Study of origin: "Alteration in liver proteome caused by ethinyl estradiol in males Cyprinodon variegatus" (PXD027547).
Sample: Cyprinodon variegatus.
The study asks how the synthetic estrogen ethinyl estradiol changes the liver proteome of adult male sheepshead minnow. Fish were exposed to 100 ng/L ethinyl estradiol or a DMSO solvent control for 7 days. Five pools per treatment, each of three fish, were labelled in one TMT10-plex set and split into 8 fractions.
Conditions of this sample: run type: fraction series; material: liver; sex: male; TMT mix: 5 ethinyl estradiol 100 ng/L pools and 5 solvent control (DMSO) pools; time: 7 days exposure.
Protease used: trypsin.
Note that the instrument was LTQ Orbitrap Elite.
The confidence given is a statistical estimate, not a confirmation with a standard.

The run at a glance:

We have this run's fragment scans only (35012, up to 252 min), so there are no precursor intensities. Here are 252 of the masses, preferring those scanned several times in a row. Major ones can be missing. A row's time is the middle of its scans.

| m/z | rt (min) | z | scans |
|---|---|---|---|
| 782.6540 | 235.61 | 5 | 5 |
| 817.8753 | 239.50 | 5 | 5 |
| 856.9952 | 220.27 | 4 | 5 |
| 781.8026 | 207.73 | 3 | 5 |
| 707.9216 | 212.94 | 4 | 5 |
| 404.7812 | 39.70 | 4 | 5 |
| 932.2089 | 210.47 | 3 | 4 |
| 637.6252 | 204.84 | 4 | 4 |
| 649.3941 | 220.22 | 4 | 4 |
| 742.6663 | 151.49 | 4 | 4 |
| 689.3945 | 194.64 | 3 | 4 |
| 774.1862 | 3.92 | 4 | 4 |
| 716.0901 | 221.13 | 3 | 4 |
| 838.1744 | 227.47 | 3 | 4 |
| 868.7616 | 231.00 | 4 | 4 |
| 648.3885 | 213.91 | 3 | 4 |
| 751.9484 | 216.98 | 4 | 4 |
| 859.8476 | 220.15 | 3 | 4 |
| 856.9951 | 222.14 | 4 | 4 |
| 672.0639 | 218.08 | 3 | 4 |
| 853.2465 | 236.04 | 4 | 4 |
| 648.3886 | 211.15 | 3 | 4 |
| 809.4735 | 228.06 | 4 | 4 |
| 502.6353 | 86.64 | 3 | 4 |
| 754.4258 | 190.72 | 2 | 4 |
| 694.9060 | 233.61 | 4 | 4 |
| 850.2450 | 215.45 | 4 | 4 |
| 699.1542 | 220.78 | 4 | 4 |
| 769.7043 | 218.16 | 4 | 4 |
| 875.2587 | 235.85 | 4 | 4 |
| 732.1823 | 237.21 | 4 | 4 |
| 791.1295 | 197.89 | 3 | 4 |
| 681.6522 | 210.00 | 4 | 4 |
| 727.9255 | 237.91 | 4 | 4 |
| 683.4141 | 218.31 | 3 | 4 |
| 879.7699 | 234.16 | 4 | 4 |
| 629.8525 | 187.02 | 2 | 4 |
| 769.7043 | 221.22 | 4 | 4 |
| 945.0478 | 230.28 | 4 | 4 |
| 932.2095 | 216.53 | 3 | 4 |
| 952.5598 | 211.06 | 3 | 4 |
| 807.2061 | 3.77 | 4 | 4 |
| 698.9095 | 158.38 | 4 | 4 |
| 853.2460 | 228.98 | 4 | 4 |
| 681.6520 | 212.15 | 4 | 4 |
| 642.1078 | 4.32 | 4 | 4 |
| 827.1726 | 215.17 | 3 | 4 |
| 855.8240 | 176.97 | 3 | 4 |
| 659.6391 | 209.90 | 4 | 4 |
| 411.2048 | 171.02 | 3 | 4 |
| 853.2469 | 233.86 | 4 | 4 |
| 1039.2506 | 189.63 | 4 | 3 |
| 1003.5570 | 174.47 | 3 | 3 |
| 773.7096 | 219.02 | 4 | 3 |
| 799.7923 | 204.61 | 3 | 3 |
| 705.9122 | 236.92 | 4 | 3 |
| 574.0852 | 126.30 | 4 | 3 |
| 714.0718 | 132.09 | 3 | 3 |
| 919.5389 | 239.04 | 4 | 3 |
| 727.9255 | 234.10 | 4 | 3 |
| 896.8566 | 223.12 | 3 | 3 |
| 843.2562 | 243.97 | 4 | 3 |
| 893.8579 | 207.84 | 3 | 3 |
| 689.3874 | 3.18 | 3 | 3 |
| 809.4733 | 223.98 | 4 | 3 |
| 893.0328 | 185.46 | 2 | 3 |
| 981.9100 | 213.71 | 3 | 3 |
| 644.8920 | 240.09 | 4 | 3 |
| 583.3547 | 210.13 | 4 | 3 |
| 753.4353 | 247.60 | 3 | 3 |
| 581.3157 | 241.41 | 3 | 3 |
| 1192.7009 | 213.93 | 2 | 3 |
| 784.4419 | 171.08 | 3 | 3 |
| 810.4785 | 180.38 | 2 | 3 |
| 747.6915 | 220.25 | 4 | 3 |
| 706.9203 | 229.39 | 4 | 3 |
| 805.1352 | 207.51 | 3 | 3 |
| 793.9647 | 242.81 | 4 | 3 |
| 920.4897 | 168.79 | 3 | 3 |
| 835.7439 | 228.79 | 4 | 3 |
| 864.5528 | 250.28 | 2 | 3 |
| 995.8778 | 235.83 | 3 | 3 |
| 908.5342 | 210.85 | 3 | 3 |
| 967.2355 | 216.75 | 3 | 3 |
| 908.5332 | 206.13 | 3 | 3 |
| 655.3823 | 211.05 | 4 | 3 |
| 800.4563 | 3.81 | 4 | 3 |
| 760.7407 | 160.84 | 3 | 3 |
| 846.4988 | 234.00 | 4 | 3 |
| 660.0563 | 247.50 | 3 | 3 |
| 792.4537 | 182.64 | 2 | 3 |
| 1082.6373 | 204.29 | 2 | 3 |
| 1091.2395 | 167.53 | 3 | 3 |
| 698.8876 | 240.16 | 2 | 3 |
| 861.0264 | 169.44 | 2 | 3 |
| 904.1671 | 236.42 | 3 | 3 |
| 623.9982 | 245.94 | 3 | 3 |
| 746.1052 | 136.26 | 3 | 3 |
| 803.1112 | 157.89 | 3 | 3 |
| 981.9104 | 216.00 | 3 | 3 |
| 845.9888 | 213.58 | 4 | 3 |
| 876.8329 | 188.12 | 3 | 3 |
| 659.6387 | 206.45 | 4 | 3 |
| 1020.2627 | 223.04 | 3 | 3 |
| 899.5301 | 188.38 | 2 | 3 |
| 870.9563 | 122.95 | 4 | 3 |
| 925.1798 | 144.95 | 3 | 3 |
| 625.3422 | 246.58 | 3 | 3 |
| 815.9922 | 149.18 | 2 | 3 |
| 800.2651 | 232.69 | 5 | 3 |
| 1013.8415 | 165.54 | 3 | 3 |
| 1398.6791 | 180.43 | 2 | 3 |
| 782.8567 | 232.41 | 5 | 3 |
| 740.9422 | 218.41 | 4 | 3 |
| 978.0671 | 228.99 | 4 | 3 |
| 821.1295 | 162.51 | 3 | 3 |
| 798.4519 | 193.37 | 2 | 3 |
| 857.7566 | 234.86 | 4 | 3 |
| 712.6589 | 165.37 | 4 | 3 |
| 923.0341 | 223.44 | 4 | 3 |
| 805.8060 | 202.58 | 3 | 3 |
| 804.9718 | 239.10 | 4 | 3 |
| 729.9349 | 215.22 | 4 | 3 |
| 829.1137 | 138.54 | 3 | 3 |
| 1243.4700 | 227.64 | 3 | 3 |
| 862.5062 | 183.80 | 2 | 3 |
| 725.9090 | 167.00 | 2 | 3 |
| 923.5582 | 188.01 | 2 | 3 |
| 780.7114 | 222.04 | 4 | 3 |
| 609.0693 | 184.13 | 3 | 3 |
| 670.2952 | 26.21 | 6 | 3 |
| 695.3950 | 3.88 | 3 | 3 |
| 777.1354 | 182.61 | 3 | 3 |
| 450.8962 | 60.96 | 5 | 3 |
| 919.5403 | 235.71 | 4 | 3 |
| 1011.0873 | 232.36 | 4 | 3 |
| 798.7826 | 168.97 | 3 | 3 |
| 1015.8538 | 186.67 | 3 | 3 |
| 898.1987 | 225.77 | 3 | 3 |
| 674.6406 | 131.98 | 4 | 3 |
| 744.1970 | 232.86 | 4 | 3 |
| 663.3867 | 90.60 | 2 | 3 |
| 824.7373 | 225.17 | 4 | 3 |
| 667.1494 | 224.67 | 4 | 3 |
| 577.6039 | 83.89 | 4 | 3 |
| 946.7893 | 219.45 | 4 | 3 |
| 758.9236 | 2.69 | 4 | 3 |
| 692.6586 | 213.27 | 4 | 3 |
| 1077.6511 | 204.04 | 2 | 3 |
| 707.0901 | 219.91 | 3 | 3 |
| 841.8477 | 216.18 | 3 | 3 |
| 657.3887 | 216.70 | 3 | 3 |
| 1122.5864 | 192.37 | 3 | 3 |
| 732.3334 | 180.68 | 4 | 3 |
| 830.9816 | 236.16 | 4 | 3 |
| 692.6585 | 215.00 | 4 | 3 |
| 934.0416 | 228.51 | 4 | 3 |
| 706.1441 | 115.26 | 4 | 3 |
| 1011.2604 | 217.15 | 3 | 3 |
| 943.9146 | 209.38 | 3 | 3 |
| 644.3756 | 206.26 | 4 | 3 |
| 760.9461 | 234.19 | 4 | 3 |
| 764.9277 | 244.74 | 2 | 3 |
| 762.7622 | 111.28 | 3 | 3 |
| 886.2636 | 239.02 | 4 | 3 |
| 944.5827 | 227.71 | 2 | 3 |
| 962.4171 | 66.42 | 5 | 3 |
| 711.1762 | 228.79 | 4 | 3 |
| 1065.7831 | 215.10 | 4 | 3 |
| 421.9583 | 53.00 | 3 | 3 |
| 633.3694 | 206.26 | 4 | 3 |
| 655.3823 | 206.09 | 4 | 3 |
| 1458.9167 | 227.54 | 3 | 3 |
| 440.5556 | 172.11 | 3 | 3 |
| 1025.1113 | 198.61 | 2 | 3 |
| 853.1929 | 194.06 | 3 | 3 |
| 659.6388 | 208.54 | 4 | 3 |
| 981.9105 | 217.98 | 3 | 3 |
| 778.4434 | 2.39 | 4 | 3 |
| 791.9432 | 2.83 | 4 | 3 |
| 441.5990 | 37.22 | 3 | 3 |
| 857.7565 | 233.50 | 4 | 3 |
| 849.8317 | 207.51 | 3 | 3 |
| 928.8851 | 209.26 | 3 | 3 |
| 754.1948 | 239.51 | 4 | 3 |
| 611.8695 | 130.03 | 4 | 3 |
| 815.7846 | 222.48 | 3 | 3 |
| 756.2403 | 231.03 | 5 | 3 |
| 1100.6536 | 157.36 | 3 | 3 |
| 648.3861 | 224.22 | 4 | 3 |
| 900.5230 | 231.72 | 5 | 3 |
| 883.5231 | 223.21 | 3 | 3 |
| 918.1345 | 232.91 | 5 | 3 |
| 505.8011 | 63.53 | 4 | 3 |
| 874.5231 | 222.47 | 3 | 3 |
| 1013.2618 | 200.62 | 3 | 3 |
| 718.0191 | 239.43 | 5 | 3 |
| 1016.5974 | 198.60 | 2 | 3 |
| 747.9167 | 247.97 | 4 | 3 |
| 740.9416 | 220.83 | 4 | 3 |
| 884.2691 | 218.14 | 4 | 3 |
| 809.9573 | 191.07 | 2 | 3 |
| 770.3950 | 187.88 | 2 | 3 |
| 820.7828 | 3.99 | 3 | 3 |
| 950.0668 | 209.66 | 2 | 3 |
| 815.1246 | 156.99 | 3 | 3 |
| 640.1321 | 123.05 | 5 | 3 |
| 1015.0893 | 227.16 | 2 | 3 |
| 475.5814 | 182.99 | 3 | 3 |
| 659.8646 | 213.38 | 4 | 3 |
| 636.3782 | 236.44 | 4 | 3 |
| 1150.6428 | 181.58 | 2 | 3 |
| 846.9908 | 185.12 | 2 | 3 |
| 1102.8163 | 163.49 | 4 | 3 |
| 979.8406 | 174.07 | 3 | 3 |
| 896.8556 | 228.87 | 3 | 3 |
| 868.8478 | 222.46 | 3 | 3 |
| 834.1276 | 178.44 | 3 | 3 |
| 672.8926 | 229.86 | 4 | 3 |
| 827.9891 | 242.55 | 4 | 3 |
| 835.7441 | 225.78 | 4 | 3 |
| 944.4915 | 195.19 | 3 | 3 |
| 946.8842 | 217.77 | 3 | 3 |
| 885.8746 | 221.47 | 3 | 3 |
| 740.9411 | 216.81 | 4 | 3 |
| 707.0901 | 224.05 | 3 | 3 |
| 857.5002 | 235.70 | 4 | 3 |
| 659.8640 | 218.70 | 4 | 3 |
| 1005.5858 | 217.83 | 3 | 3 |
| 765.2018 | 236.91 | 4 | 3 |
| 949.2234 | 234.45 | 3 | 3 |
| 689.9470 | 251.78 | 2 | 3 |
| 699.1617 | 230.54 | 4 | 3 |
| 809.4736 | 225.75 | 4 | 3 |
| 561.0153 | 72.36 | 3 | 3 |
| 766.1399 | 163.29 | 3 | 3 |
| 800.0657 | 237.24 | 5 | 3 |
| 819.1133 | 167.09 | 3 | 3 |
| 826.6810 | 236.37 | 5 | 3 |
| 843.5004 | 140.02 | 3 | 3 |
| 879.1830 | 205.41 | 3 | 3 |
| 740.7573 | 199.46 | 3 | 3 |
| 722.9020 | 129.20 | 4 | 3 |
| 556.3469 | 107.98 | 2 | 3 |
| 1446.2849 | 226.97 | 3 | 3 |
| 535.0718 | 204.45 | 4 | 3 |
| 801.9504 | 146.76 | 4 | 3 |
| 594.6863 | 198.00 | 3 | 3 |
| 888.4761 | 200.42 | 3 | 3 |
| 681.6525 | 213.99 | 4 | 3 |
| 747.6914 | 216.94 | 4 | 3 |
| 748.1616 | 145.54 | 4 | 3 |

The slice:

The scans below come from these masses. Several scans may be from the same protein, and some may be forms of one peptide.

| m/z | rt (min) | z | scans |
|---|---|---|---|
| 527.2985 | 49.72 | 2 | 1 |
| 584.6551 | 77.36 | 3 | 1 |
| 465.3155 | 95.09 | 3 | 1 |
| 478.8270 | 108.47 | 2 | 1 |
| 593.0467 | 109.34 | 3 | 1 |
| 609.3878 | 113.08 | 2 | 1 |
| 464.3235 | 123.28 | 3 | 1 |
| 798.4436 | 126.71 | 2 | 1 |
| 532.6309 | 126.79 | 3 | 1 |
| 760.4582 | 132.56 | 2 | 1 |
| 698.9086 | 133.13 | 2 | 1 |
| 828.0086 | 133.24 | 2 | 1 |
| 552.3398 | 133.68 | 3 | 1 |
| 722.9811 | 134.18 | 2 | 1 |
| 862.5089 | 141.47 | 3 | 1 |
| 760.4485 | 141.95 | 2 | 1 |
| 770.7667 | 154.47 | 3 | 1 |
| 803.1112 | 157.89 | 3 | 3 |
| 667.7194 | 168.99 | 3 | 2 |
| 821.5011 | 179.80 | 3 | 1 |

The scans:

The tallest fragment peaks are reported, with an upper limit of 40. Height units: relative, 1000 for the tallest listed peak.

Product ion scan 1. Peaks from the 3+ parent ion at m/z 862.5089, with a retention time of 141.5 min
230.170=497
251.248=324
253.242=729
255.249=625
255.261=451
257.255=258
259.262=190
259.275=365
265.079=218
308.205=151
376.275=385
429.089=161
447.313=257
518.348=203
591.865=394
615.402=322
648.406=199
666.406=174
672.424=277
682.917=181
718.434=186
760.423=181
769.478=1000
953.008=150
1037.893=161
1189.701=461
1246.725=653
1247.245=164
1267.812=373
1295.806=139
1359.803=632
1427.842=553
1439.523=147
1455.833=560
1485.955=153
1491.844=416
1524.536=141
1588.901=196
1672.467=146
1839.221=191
First choice: [TMT6plex]-NQPEVK[TMT6plex]ITSEVLSSPAAK[TMT6plex] (0.75)
Assignments:
  230.170 tag ion
  308.205 y4^2
  376.275 y1
  447.313 y2
  518.348 y3
  615.402 y4

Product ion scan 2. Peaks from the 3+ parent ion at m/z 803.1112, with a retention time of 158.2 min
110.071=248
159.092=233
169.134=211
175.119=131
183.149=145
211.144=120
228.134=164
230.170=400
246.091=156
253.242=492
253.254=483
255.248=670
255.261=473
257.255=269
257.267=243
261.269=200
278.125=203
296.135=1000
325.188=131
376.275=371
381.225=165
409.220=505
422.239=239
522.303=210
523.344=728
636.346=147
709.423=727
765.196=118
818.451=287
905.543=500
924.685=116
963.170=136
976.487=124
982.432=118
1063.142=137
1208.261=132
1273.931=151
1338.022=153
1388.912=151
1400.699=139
First choice: SAHILNLSPPLNMNPVWFK[TMT6plex] (0.90)
Assignments:
  110.071 Imm-H
  159.092 Imm-W
  183.149 internal-PL-CO
  211.144 internal-PL
  228.134 internal-LN
  230.170 tag ion
  246.091 internal-NM
  278.125 b3-H2O
  296.135 b3
  325.188 internal-PLN
  376.275 y1
  381.225 a4
  409.220 b4
  422.239 internal-PPLN
  522.303 b5
  523.344 y2
  636.346 b6
  709.423 y3
  818.451 b8-H2O
  905.543 y5

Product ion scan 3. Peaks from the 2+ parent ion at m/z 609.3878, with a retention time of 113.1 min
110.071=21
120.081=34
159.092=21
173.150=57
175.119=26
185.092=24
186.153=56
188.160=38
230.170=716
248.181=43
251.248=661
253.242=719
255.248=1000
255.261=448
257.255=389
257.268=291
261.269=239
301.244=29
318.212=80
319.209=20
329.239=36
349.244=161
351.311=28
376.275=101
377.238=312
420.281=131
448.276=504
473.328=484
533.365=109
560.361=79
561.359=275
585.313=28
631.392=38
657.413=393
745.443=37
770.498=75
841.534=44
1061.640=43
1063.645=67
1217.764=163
First choice: [TMT6plex]-FALPSPK[TMT6plex] (0.99)
Assignments:
  120.081 Imm-F
  230.170 tag ion
  349.244 a1
  376.275 y1
  377.238 b1
  420.281 a2
  448.276 b2
  473.328 y2
  533.365 a3
  560.361 y3
  561.359 b3
  657.413 y4
  745.443 b5
  770.498 y5
  841.534 y6
  1217.764 prec

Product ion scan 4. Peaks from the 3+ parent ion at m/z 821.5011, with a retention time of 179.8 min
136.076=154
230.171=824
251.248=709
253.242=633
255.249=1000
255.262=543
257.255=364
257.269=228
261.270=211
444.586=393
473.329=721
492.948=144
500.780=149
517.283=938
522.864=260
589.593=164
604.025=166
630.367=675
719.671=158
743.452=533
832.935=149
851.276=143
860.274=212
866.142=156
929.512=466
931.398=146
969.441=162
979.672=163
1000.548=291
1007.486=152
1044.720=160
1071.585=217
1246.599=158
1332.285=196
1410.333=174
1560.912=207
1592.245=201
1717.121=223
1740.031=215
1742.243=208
First choice: [TMT6plex]-TADIIADAAYAILTK[TMT6plex]PK[TMT6plex] (0.99)
Assignments:
  136.076 Imm-Y
  230.171 tag ion
  473.329 y2
  517.283 b3
  522.864 y5^2
  630.367 b4
  743.452 b5
  929.512 b7
  1000.548 b8
  1044.720 y5
  1071.585 b9

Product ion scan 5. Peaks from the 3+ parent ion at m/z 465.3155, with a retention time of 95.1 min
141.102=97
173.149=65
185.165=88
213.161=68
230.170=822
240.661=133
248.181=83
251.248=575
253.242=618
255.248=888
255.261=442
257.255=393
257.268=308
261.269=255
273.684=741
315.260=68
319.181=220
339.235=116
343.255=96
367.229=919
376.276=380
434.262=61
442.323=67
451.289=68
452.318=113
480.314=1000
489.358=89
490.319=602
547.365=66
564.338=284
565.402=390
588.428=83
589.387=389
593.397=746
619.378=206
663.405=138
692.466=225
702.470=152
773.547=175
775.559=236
First choice: [TMT6plex]-HLIVLVNK[TMT6plex] (0.99)
Assignments:
  185.165 internal-IV-CO
  213.161 internal-IV
  230.170 tag ion
  240.661 b2^2
  339.235 a1
  367.229 b1
  376.276 y1
  452.318 a2
  480.314 b2
  490.319 y2
  565.402 a3
  589.387 y3
  593.397 b3
  692.466 b4
  702.470 y4

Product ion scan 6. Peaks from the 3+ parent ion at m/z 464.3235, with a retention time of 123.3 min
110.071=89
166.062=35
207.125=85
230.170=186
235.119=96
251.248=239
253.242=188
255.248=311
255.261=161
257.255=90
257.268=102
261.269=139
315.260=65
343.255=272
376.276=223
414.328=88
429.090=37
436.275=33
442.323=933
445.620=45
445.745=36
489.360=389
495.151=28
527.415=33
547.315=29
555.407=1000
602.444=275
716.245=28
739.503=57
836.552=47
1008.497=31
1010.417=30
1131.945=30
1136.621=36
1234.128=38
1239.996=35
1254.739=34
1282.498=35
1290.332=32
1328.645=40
First choice: [TMT6plex]-LVIPHLLK[TMT6plex] (0.99)
Assignments:
  110.071 Imm-H
  207.125 internal-PH-CO
  230.170 tag ion
  235.119 internal-PH
  315.260 a1
  343.255 b1
  376.276 y1
  414.328 a2
  442.323 b2
  489.360 y2
  527.415 a3
  555.407 b3
  602.444 y3
  739.503 y4
  836.552 y5

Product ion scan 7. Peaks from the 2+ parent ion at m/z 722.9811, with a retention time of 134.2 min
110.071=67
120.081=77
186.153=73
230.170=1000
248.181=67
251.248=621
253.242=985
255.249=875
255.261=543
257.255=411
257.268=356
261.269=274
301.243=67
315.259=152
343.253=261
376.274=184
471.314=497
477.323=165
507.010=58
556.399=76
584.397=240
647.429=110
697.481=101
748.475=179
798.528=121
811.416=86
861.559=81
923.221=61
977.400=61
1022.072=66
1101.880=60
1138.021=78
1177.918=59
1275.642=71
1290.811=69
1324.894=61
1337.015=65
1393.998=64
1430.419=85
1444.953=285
First choice: [TMT6plex]-LQLITAVTK[TMT6plex] (0.99)
Assignments:
  230.170 tag ion
  315.259 a1
  343.253 b1
  376.274 y1
  471.314 b2
  477.323 y2
  556.399 a3
  584.397 b3
  647.429 y4
  697.481 b4
  748.475 y5
  798.528 b5
  861.559 y6
  1444.953 prec

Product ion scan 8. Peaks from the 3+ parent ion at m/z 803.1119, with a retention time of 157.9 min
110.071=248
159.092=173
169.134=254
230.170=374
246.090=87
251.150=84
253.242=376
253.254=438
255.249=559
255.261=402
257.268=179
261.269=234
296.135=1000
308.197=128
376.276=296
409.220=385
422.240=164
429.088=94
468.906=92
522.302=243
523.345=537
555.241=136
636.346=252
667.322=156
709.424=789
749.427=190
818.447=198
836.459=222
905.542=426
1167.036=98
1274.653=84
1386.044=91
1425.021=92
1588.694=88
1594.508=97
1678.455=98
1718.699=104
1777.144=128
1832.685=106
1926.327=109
Same precursor as scan 2 and at about the same time. The peaks in common include that scan's b3, b4, b5, b6, y1, y2, y3 and y5.
First choice: SAHILNLSPPLNMNPVWFK[TMT6plex] (0.99)
Assignments:
  110.071 Imm-H
  159.092 Imm-W
  230.170 tag ion
  246.090 internal-NM
  251.150 internal-HI
  296.135 b3
  308.197 internal-PPL
  376.276 y1
  409.220 b4
  422.240 internal-PPLN
  522.302 b5
  523.345 y2
  636.346 b6
  667.322 internal-PPLNMN
  709.424 y3
  749.427 b7
  818.447 b8-H2O
  836.459 b8
  905.542 y5

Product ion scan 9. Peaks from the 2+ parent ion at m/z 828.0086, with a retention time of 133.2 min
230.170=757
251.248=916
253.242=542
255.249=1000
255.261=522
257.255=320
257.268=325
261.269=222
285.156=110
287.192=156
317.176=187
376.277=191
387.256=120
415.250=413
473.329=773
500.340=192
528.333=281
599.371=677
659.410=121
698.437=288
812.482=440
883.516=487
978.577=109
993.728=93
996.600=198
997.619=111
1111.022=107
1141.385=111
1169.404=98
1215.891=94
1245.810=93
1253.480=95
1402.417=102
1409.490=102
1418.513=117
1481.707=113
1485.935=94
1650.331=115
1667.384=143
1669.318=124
First choice: [TMT6plex]-GQIAVNALWPK[TMT6plex] (0.99)
Assignments:
  230.170 tag ion
  285.156 internal-AVN
  287.192 b1
  376.277 y1
  387.256 a2
  415.250 b2
  473.329 y2
  500.340 a3
  528.333 b3
  599.371 b4
  659.410 y3
  698.437 b5
  812.482 b6
  883.516 b7
  996.600 b8

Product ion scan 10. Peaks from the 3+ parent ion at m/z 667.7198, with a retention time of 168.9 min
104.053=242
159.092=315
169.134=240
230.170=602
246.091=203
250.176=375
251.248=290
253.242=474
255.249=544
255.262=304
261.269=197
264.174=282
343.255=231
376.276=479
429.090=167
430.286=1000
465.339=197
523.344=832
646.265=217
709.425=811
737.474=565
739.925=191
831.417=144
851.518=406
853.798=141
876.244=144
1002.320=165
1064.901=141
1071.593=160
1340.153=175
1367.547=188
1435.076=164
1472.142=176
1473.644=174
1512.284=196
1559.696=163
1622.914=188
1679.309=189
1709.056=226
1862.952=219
Compared with scan 2, the neutral mass is about 406.17 Da lighter. The peaks in common include scan 2's y1, y2 and y3.
First choice: [TMT6plex]-LSPPLNMNPVWFK[TMT6plex] (0.99)
Assignments:
  104.053 Imm-M
  159.092 Imm-W
  230.170 tag ion
  246.091 internal-NM
  343.255 b1
  376.276 y1
  430.286 b2
  523.344 y2
  709.425 y3
  737.474 b5
  851.518 b6

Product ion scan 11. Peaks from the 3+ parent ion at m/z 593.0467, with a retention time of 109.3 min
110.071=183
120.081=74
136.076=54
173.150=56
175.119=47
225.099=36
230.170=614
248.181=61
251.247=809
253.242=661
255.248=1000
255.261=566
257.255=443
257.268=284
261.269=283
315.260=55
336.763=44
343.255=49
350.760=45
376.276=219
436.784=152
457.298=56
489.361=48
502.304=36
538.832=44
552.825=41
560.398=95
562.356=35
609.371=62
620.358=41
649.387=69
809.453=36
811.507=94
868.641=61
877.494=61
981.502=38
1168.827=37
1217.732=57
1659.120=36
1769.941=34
First choice: [TMT6plex]-IK[TMT6plex]GDMTLAIK[TMT6plex] (0.90)
Assignments:
  230.170 tag ion
  315.260 a1
  343.255 b1
  350.760 b2^2
  376.276 y1
  436.784 b4^2
  489.361 y2
  502.304 b5^2
  552.825 b6^2
  560.398 y3
  609.371 b7^2
  1217.732 b7

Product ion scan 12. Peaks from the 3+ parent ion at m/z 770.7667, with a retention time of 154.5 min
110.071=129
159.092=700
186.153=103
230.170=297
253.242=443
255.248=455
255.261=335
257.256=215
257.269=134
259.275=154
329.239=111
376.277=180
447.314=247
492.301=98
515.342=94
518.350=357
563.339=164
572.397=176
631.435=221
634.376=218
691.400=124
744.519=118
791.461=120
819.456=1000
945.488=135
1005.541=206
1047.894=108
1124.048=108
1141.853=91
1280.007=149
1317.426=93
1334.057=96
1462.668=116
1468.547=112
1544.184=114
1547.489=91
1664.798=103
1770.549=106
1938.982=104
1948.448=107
First choice: [TMT6plex]-VYAAGQWSSAAASSLLAAK[TMT6plex] (0.99)
Assignments:
  159.092 Imm-W
  230.170 tag ion
  329.239 b1
  376.277 y1
  447.314 y2
  492.301 b2
  518.350 y3
  563.339 b3
  631.435 y4
  634.376 b4
  691.400 b5
  744.519 y5
  791.461 a6
  819.456 b6
  1005.541 b7

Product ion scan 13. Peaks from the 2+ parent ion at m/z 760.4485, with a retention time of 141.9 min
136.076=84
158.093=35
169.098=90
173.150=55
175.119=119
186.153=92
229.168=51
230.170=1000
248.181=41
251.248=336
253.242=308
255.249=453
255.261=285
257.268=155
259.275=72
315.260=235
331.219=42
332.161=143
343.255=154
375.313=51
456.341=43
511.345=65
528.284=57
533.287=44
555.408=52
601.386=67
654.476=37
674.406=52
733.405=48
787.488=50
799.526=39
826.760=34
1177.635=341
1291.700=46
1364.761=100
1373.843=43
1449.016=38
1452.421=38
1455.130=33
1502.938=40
First choice: [TMT6plex]-LPAYLTVQMVR (0.99)
Assignments:
  136.076 Imm-Y
  158.093 y1-NH3
  175.119 y1
  230.170 tag ion
  315.260 a1
  332.161 internal-PAY
  343.255 b1
  511.345 b3
  533.287 y4
  674.406 b4
  733.405 y6
  787.488 b5
  1177.635 y10

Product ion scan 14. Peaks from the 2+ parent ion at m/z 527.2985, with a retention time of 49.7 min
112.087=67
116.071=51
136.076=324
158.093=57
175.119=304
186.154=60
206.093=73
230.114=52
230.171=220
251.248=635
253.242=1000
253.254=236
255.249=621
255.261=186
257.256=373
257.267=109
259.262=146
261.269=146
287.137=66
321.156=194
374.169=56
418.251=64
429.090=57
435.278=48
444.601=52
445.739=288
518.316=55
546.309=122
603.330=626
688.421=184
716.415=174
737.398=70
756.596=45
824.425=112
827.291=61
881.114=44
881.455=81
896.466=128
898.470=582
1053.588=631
First choice: [TMT6plex]-STQGIYR (0.98)
Assignments:
  112.087 Imm-R-NH3
  136.076 Imm-Y
  158.093 y1-NH3
  175.119 y1
  230.171 tag ion
  287.137 internal-TQG
  321.156 y2-NH3
  418.251 b2
  518.316 a3
  546.309 b3
  603.330 b4
  688.421 a5
  716.415 b5
  737.398 y6
  1053.588 prec

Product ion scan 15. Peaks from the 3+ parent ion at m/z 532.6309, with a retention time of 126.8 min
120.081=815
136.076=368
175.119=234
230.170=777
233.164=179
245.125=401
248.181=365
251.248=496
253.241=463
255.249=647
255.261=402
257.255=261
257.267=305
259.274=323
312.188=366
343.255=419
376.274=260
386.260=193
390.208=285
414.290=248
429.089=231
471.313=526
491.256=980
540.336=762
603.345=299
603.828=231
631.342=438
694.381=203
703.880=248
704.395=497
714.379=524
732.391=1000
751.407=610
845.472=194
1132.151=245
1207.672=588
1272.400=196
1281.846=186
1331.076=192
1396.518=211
First choice: [TMT6plex]-LAGC[Carbamidomethyl]TLFITGASR (0.99)
Assignments:
  120.081 Imm-F
  175.119 y1
  230.170 tag ion
  245.125 y2-NH3
  343.255 b1
  390.208 y4
  414.290 b2
  471.313 b3
  491.256 y5
  603.345 a4
  631.342 b4
  704.395 a5
  714.379 b5-H2O
  732.391 b5
  751.407 y7
  845.472 b6

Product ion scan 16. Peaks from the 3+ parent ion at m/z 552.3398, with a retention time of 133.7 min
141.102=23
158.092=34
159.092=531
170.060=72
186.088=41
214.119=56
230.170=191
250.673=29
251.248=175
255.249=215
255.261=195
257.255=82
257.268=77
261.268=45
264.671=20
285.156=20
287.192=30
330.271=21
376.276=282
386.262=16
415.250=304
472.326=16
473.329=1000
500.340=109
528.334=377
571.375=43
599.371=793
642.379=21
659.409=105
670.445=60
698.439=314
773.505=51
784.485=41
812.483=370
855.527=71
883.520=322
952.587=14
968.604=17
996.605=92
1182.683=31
The same neutral mass as scan 9, in a different charge state and at about the same time. Shared peaks include that scan's b4, b5, b6, b7, b8, y1, y2 and y3.
First choice: [TMT6plex]-GQIAVNALWPK[TMT6plex] (0.99)
Assignments:
  158.092 internal-NA-CO
  159.092 Imm-W
  186.088 internal-NA
  214.119 internal-VN
  230.170 tag ion
  285.156 internal-AVN
  287.192 b1
  376.276 y1
  415.250 b2
  473.329 y2
  500.340 a3
  528.334 b3
  571.375 a4
  599.371 b4
  642.379 y3-NH3
  659.409 y3
  670.445 a5
  698.439 b5
  784.485 a6
  812.483 b6
  855.527 a7
  883.520 b7
  968.604 a8
  996.605 b8
  1182.683 b9

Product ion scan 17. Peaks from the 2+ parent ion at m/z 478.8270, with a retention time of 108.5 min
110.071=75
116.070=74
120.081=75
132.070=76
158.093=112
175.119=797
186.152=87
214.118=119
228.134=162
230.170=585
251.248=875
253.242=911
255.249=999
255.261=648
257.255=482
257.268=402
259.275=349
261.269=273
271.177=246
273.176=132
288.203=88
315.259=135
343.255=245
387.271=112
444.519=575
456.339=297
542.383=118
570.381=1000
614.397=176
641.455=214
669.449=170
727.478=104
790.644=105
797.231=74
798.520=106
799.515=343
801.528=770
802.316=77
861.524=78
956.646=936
First choice: [TMT6plex]-LAVGVLR (0.40)
Assignments:
  158.093 y1-NH3
  175.119 y1
  228.134 internal-AVG
  230.170 tag ion
  271.177 y2-NH3
  288.203 y2
  315.259 a1
  343.255 b1
  387.271 y3
  542.383 a4
  570.381 b4
  614.397 y6
  641.455 a5
  669.449 b5
  956.646 prec

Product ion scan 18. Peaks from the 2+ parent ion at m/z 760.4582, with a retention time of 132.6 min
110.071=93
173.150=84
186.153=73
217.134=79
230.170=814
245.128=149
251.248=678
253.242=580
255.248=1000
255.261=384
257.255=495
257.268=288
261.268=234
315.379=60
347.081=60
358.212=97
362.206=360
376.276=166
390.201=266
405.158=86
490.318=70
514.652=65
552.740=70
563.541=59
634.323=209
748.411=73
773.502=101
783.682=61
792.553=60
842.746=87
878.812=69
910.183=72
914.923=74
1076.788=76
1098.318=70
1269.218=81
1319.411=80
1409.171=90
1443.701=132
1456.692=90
First choice: [TMT6plex]-C[Carbamidomethyl]PFIVALNK[TMT6plex] (0.65)
Assignments:
  230.170 tag ion
  362.206 a1
  376.276 y1
  390.201 b1
  490.318 y2
  634.323 b3
  773.502 y5

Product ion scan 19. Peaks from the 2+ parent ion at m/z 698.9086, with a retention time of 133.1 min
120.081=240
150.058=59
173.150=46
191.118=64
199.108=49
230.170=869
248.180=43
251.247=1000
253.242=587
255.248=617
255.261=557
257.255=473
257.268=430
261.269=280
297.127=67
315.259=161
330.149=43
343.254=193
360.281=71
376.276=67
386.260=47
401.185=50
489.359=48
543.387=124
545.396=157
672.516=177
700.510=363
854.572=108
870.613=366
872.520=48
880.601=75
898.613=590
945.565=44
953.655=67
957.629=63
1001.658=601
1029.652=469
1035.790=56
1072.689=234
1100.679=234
First choice: [TMT6plex]-LK[TMT6plex]PTMAFM (0.99)
Assignments:
  120.081 Imm-F
  150.058 y1
  230.170 tag ion
  297.127 y2
  315.259 a1
  330.149 internal-PTM
  343.254 b1
  401.185 internal-PTMA
  672.516 a2
  700.510 b2
  870.613 a4
  880.601 b4-H2O
  898.613 b4
  1001.658 a5
  1029.652 b5
  1072.689 a6
  1100.679 b6

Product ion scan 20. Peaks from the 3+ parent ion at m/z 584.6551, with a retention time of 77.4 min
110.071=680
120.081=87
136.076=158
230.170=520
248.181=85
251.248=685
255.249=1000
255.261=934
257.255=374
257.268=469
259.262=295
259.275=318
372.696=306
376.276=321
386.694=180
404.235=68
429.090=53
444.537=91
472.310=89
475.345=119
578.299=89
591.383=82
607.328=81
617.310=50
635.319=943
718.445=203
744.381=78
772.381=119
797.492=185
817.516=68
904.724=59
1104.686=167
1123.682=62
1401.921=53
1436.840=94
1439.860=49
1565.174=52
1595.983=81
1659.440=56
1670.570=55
First choice: [TMT6plex]-SSSSGHYVGWVK[TMT6plex] (0.99)
Assignments:
  110.071 Imm-H
  136.076 Imm-Y
  230.170 tag ion
  376.276 y1
  386.694 b6^2
  404.235 b2
  475.345 y2
  578.299 b4
  607.328 a5
  617.310 b5-H2O
  635.319 b5
  718.445 y4
  744.381 a6
  772.381 b6
  817.516 y5

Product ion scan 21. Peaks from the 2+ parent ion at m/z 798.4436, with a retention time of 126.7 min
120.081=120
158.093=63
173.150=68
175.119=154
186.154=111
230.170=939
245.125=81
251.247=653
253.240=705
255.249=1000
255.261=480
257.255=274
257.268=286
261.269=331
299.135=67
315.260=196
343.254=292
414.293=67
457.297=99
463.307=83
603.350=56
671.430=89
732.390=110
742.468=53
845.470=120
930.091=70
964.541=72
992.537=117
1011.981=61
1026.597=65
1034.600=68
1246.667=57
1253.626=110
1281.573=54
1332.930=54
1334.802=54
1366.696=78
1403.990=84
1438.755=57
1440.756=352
Same neutral mass as scan 15, at another charge and at about the same time. The peaks in common include that scan's b1, b2, b5, b6 and y1.
First choice: [TMT6plex]-LAGC[Carbamidomethyl]TLFITGASR (0.99)
Assignments:
  120.081 Imm-F
  158.093 y1-NH3
  175.119 y1
  230.170 tag ion
  245.125 y2-NH3
  315.260 a1
  343.254 b1
  414.293 b2
  732.390 b5
  845.470 b6
  964.541 a7
  992.537 b7
  1253.626 y12

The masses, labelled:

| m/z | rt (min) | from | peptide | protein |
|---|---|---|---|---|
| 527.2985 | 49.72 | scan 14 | [TMT6plex]-STQGIYR | Hydroxysteroid dehydrogenase-like protein 2 (A0A3Q2CZ52) |
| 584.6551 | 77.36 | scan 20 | [TMT6plex]-SSSSGHYVGWVK[TMT6plex] | Ubiquitin carboxyl-terminal hydrolase (A0A3Q2G4A6) |
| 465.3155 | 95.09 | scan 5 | [TMT6plex]-HLIVLVNK[TMT6plex] | GSPT1 |
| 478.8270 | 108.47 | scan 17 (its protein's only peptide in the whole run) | [TMT6plex]-LAVGVLR (only a guess) | Furry homolog b (Drosophila) (A0A3Q2E5R6), if the peptide is right (rests on one peptide) |
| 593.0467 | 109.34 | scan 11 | [TMT6plex]-IK[TMT6plex]GDMTLAIK[TMT6plex] | Hydroxysteroid dehydrogenase-like protein 2 (A0A3Q2CZ52) |
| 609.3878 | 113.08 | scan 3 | [TMT6plex]-FALPSPK[TMT6plex] | NADH-cytochrome b5 reductase (A0A3Q2D5K5) |
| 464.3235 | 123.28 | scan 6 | [TMT6plex]-LVIPHLLK[TMT6plex] | Hydroxysteroid dehydrogenase-like protein 2 (A0A3Q2CZ52) |
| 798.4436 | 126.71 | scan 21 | [TMT6plex]-LAGC[Carbamidomethyl]TLFITGASR | Hydroxysteroid dehydrogenase-like protein 2 (A0A3Q2CZ52) |
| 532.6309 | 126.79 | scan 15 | [TMT6plex]-LAGC[Carbamidomethyl]TLFITGASR | Hydroxysteroid dehydrogenase-like protein 2 (A0A3Q2CZ52) |
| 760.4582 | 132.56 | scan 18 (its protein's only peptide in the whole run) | [TMT6plex]-C[Carbamidomethyl]PFIVALNK[TMT6plex] (uncertain) | Eukaryotic translation initiation factor 5B (A0A3Q2EE39), if the peptide is right (rests on one peptide) |
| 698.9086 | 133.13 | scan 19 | [TMT6plex]-LK[TMT6plex]PTMAFM | Hydroxysteroid dehydrogenase-like protein 2 (A0A3Q2CZ52) |
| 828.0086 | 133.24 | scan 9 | [TMT6plex]-GQIAVNALWPK[TMT6plex] | Hydroxysteroid dehydrogenase-like protein 2 (A0A3Q2CZ52) |
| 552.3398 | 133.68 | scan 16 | [TMT6plex]-GQIAVNALWPK[TMT6plex] | Hydroxysteroid dehydrogenase-like protein 2 (A0A3Q2CZ52) |
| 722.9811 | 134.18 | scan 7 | [TMT6plex]-LQLITAVTK[TMT6plex] | NADH-cytochrome b5 reductase (A0A3Q2D5K5) |
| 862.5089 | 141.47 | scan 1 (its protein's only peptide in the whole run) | [TMT6plex]-NQPEVK[TMT6plex]ITSEVLSSPAAK[TMT6plex] (uncertain) | VRK serine/threonine kinase 3 (A0A3Q2E1A7), if the peptide is right (rests on one peptide) |
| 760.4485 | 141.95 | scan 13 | [TMT6plex]-LPAYLTVQMVR | Ubiquitin carboxyl-terminal hydrolase (A0A3Q2G4A6) |
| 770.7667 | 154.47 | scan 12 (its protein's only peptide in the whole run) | [TMT6plex]-VYAAGQWSSAAASSLLAAK[TMT6plex] | MICOS complex subunit (A0A3Q2D337) (rests on one peptide) |
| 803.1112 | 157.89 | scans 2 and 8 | SAHILNLSPPLNMNPVWFK[TMT6plex] | Hydroxysteroid dehydrogenase-like protein 2 (A0A3Q2CZ52) |
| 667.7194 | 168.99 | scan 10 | [TMT6plex]-LSPPLNMNPVWFK[TMT6plex] | Hydroxysteroid dehydrogenase-like protein 2 (A0A3Q2CZ52) |
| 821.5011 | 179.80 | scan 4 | [TMT6plex]-TADIIADAAYAILTK[TMT6plex]PK[TMT6plex] | Hydroxysteroid dehydrogenase-like protein 2 (A0A3Q2CZ52) |

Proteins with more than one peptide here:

- Scans 2, 4, 6, 8, 9, 10, 11, 14, 15, 16, 19 and 21: 9 peptides of Hydroxysteroid dehydrogenase-like protein 2 (A0A3Q2CZ52). These scans cover residues 8-20, 135-142, 145-163, 188-198, 220-236, 326-332, 382-389 and 395-404 of its 417 residues.
- Scans 3 and 7: 2 peptides of NADH-cytochrome b5 reductase (A0A3Q2D5K5). These scans cover residues 60-66 and 186-194 of its 299 residues.
- Scans 13 and 20: 2 peptides of Ubiquitin carboxyl-terminal hydrolase (A0A3Q2G4A6). These scans cover residues 328-338 and 438-449 of its 500 residues.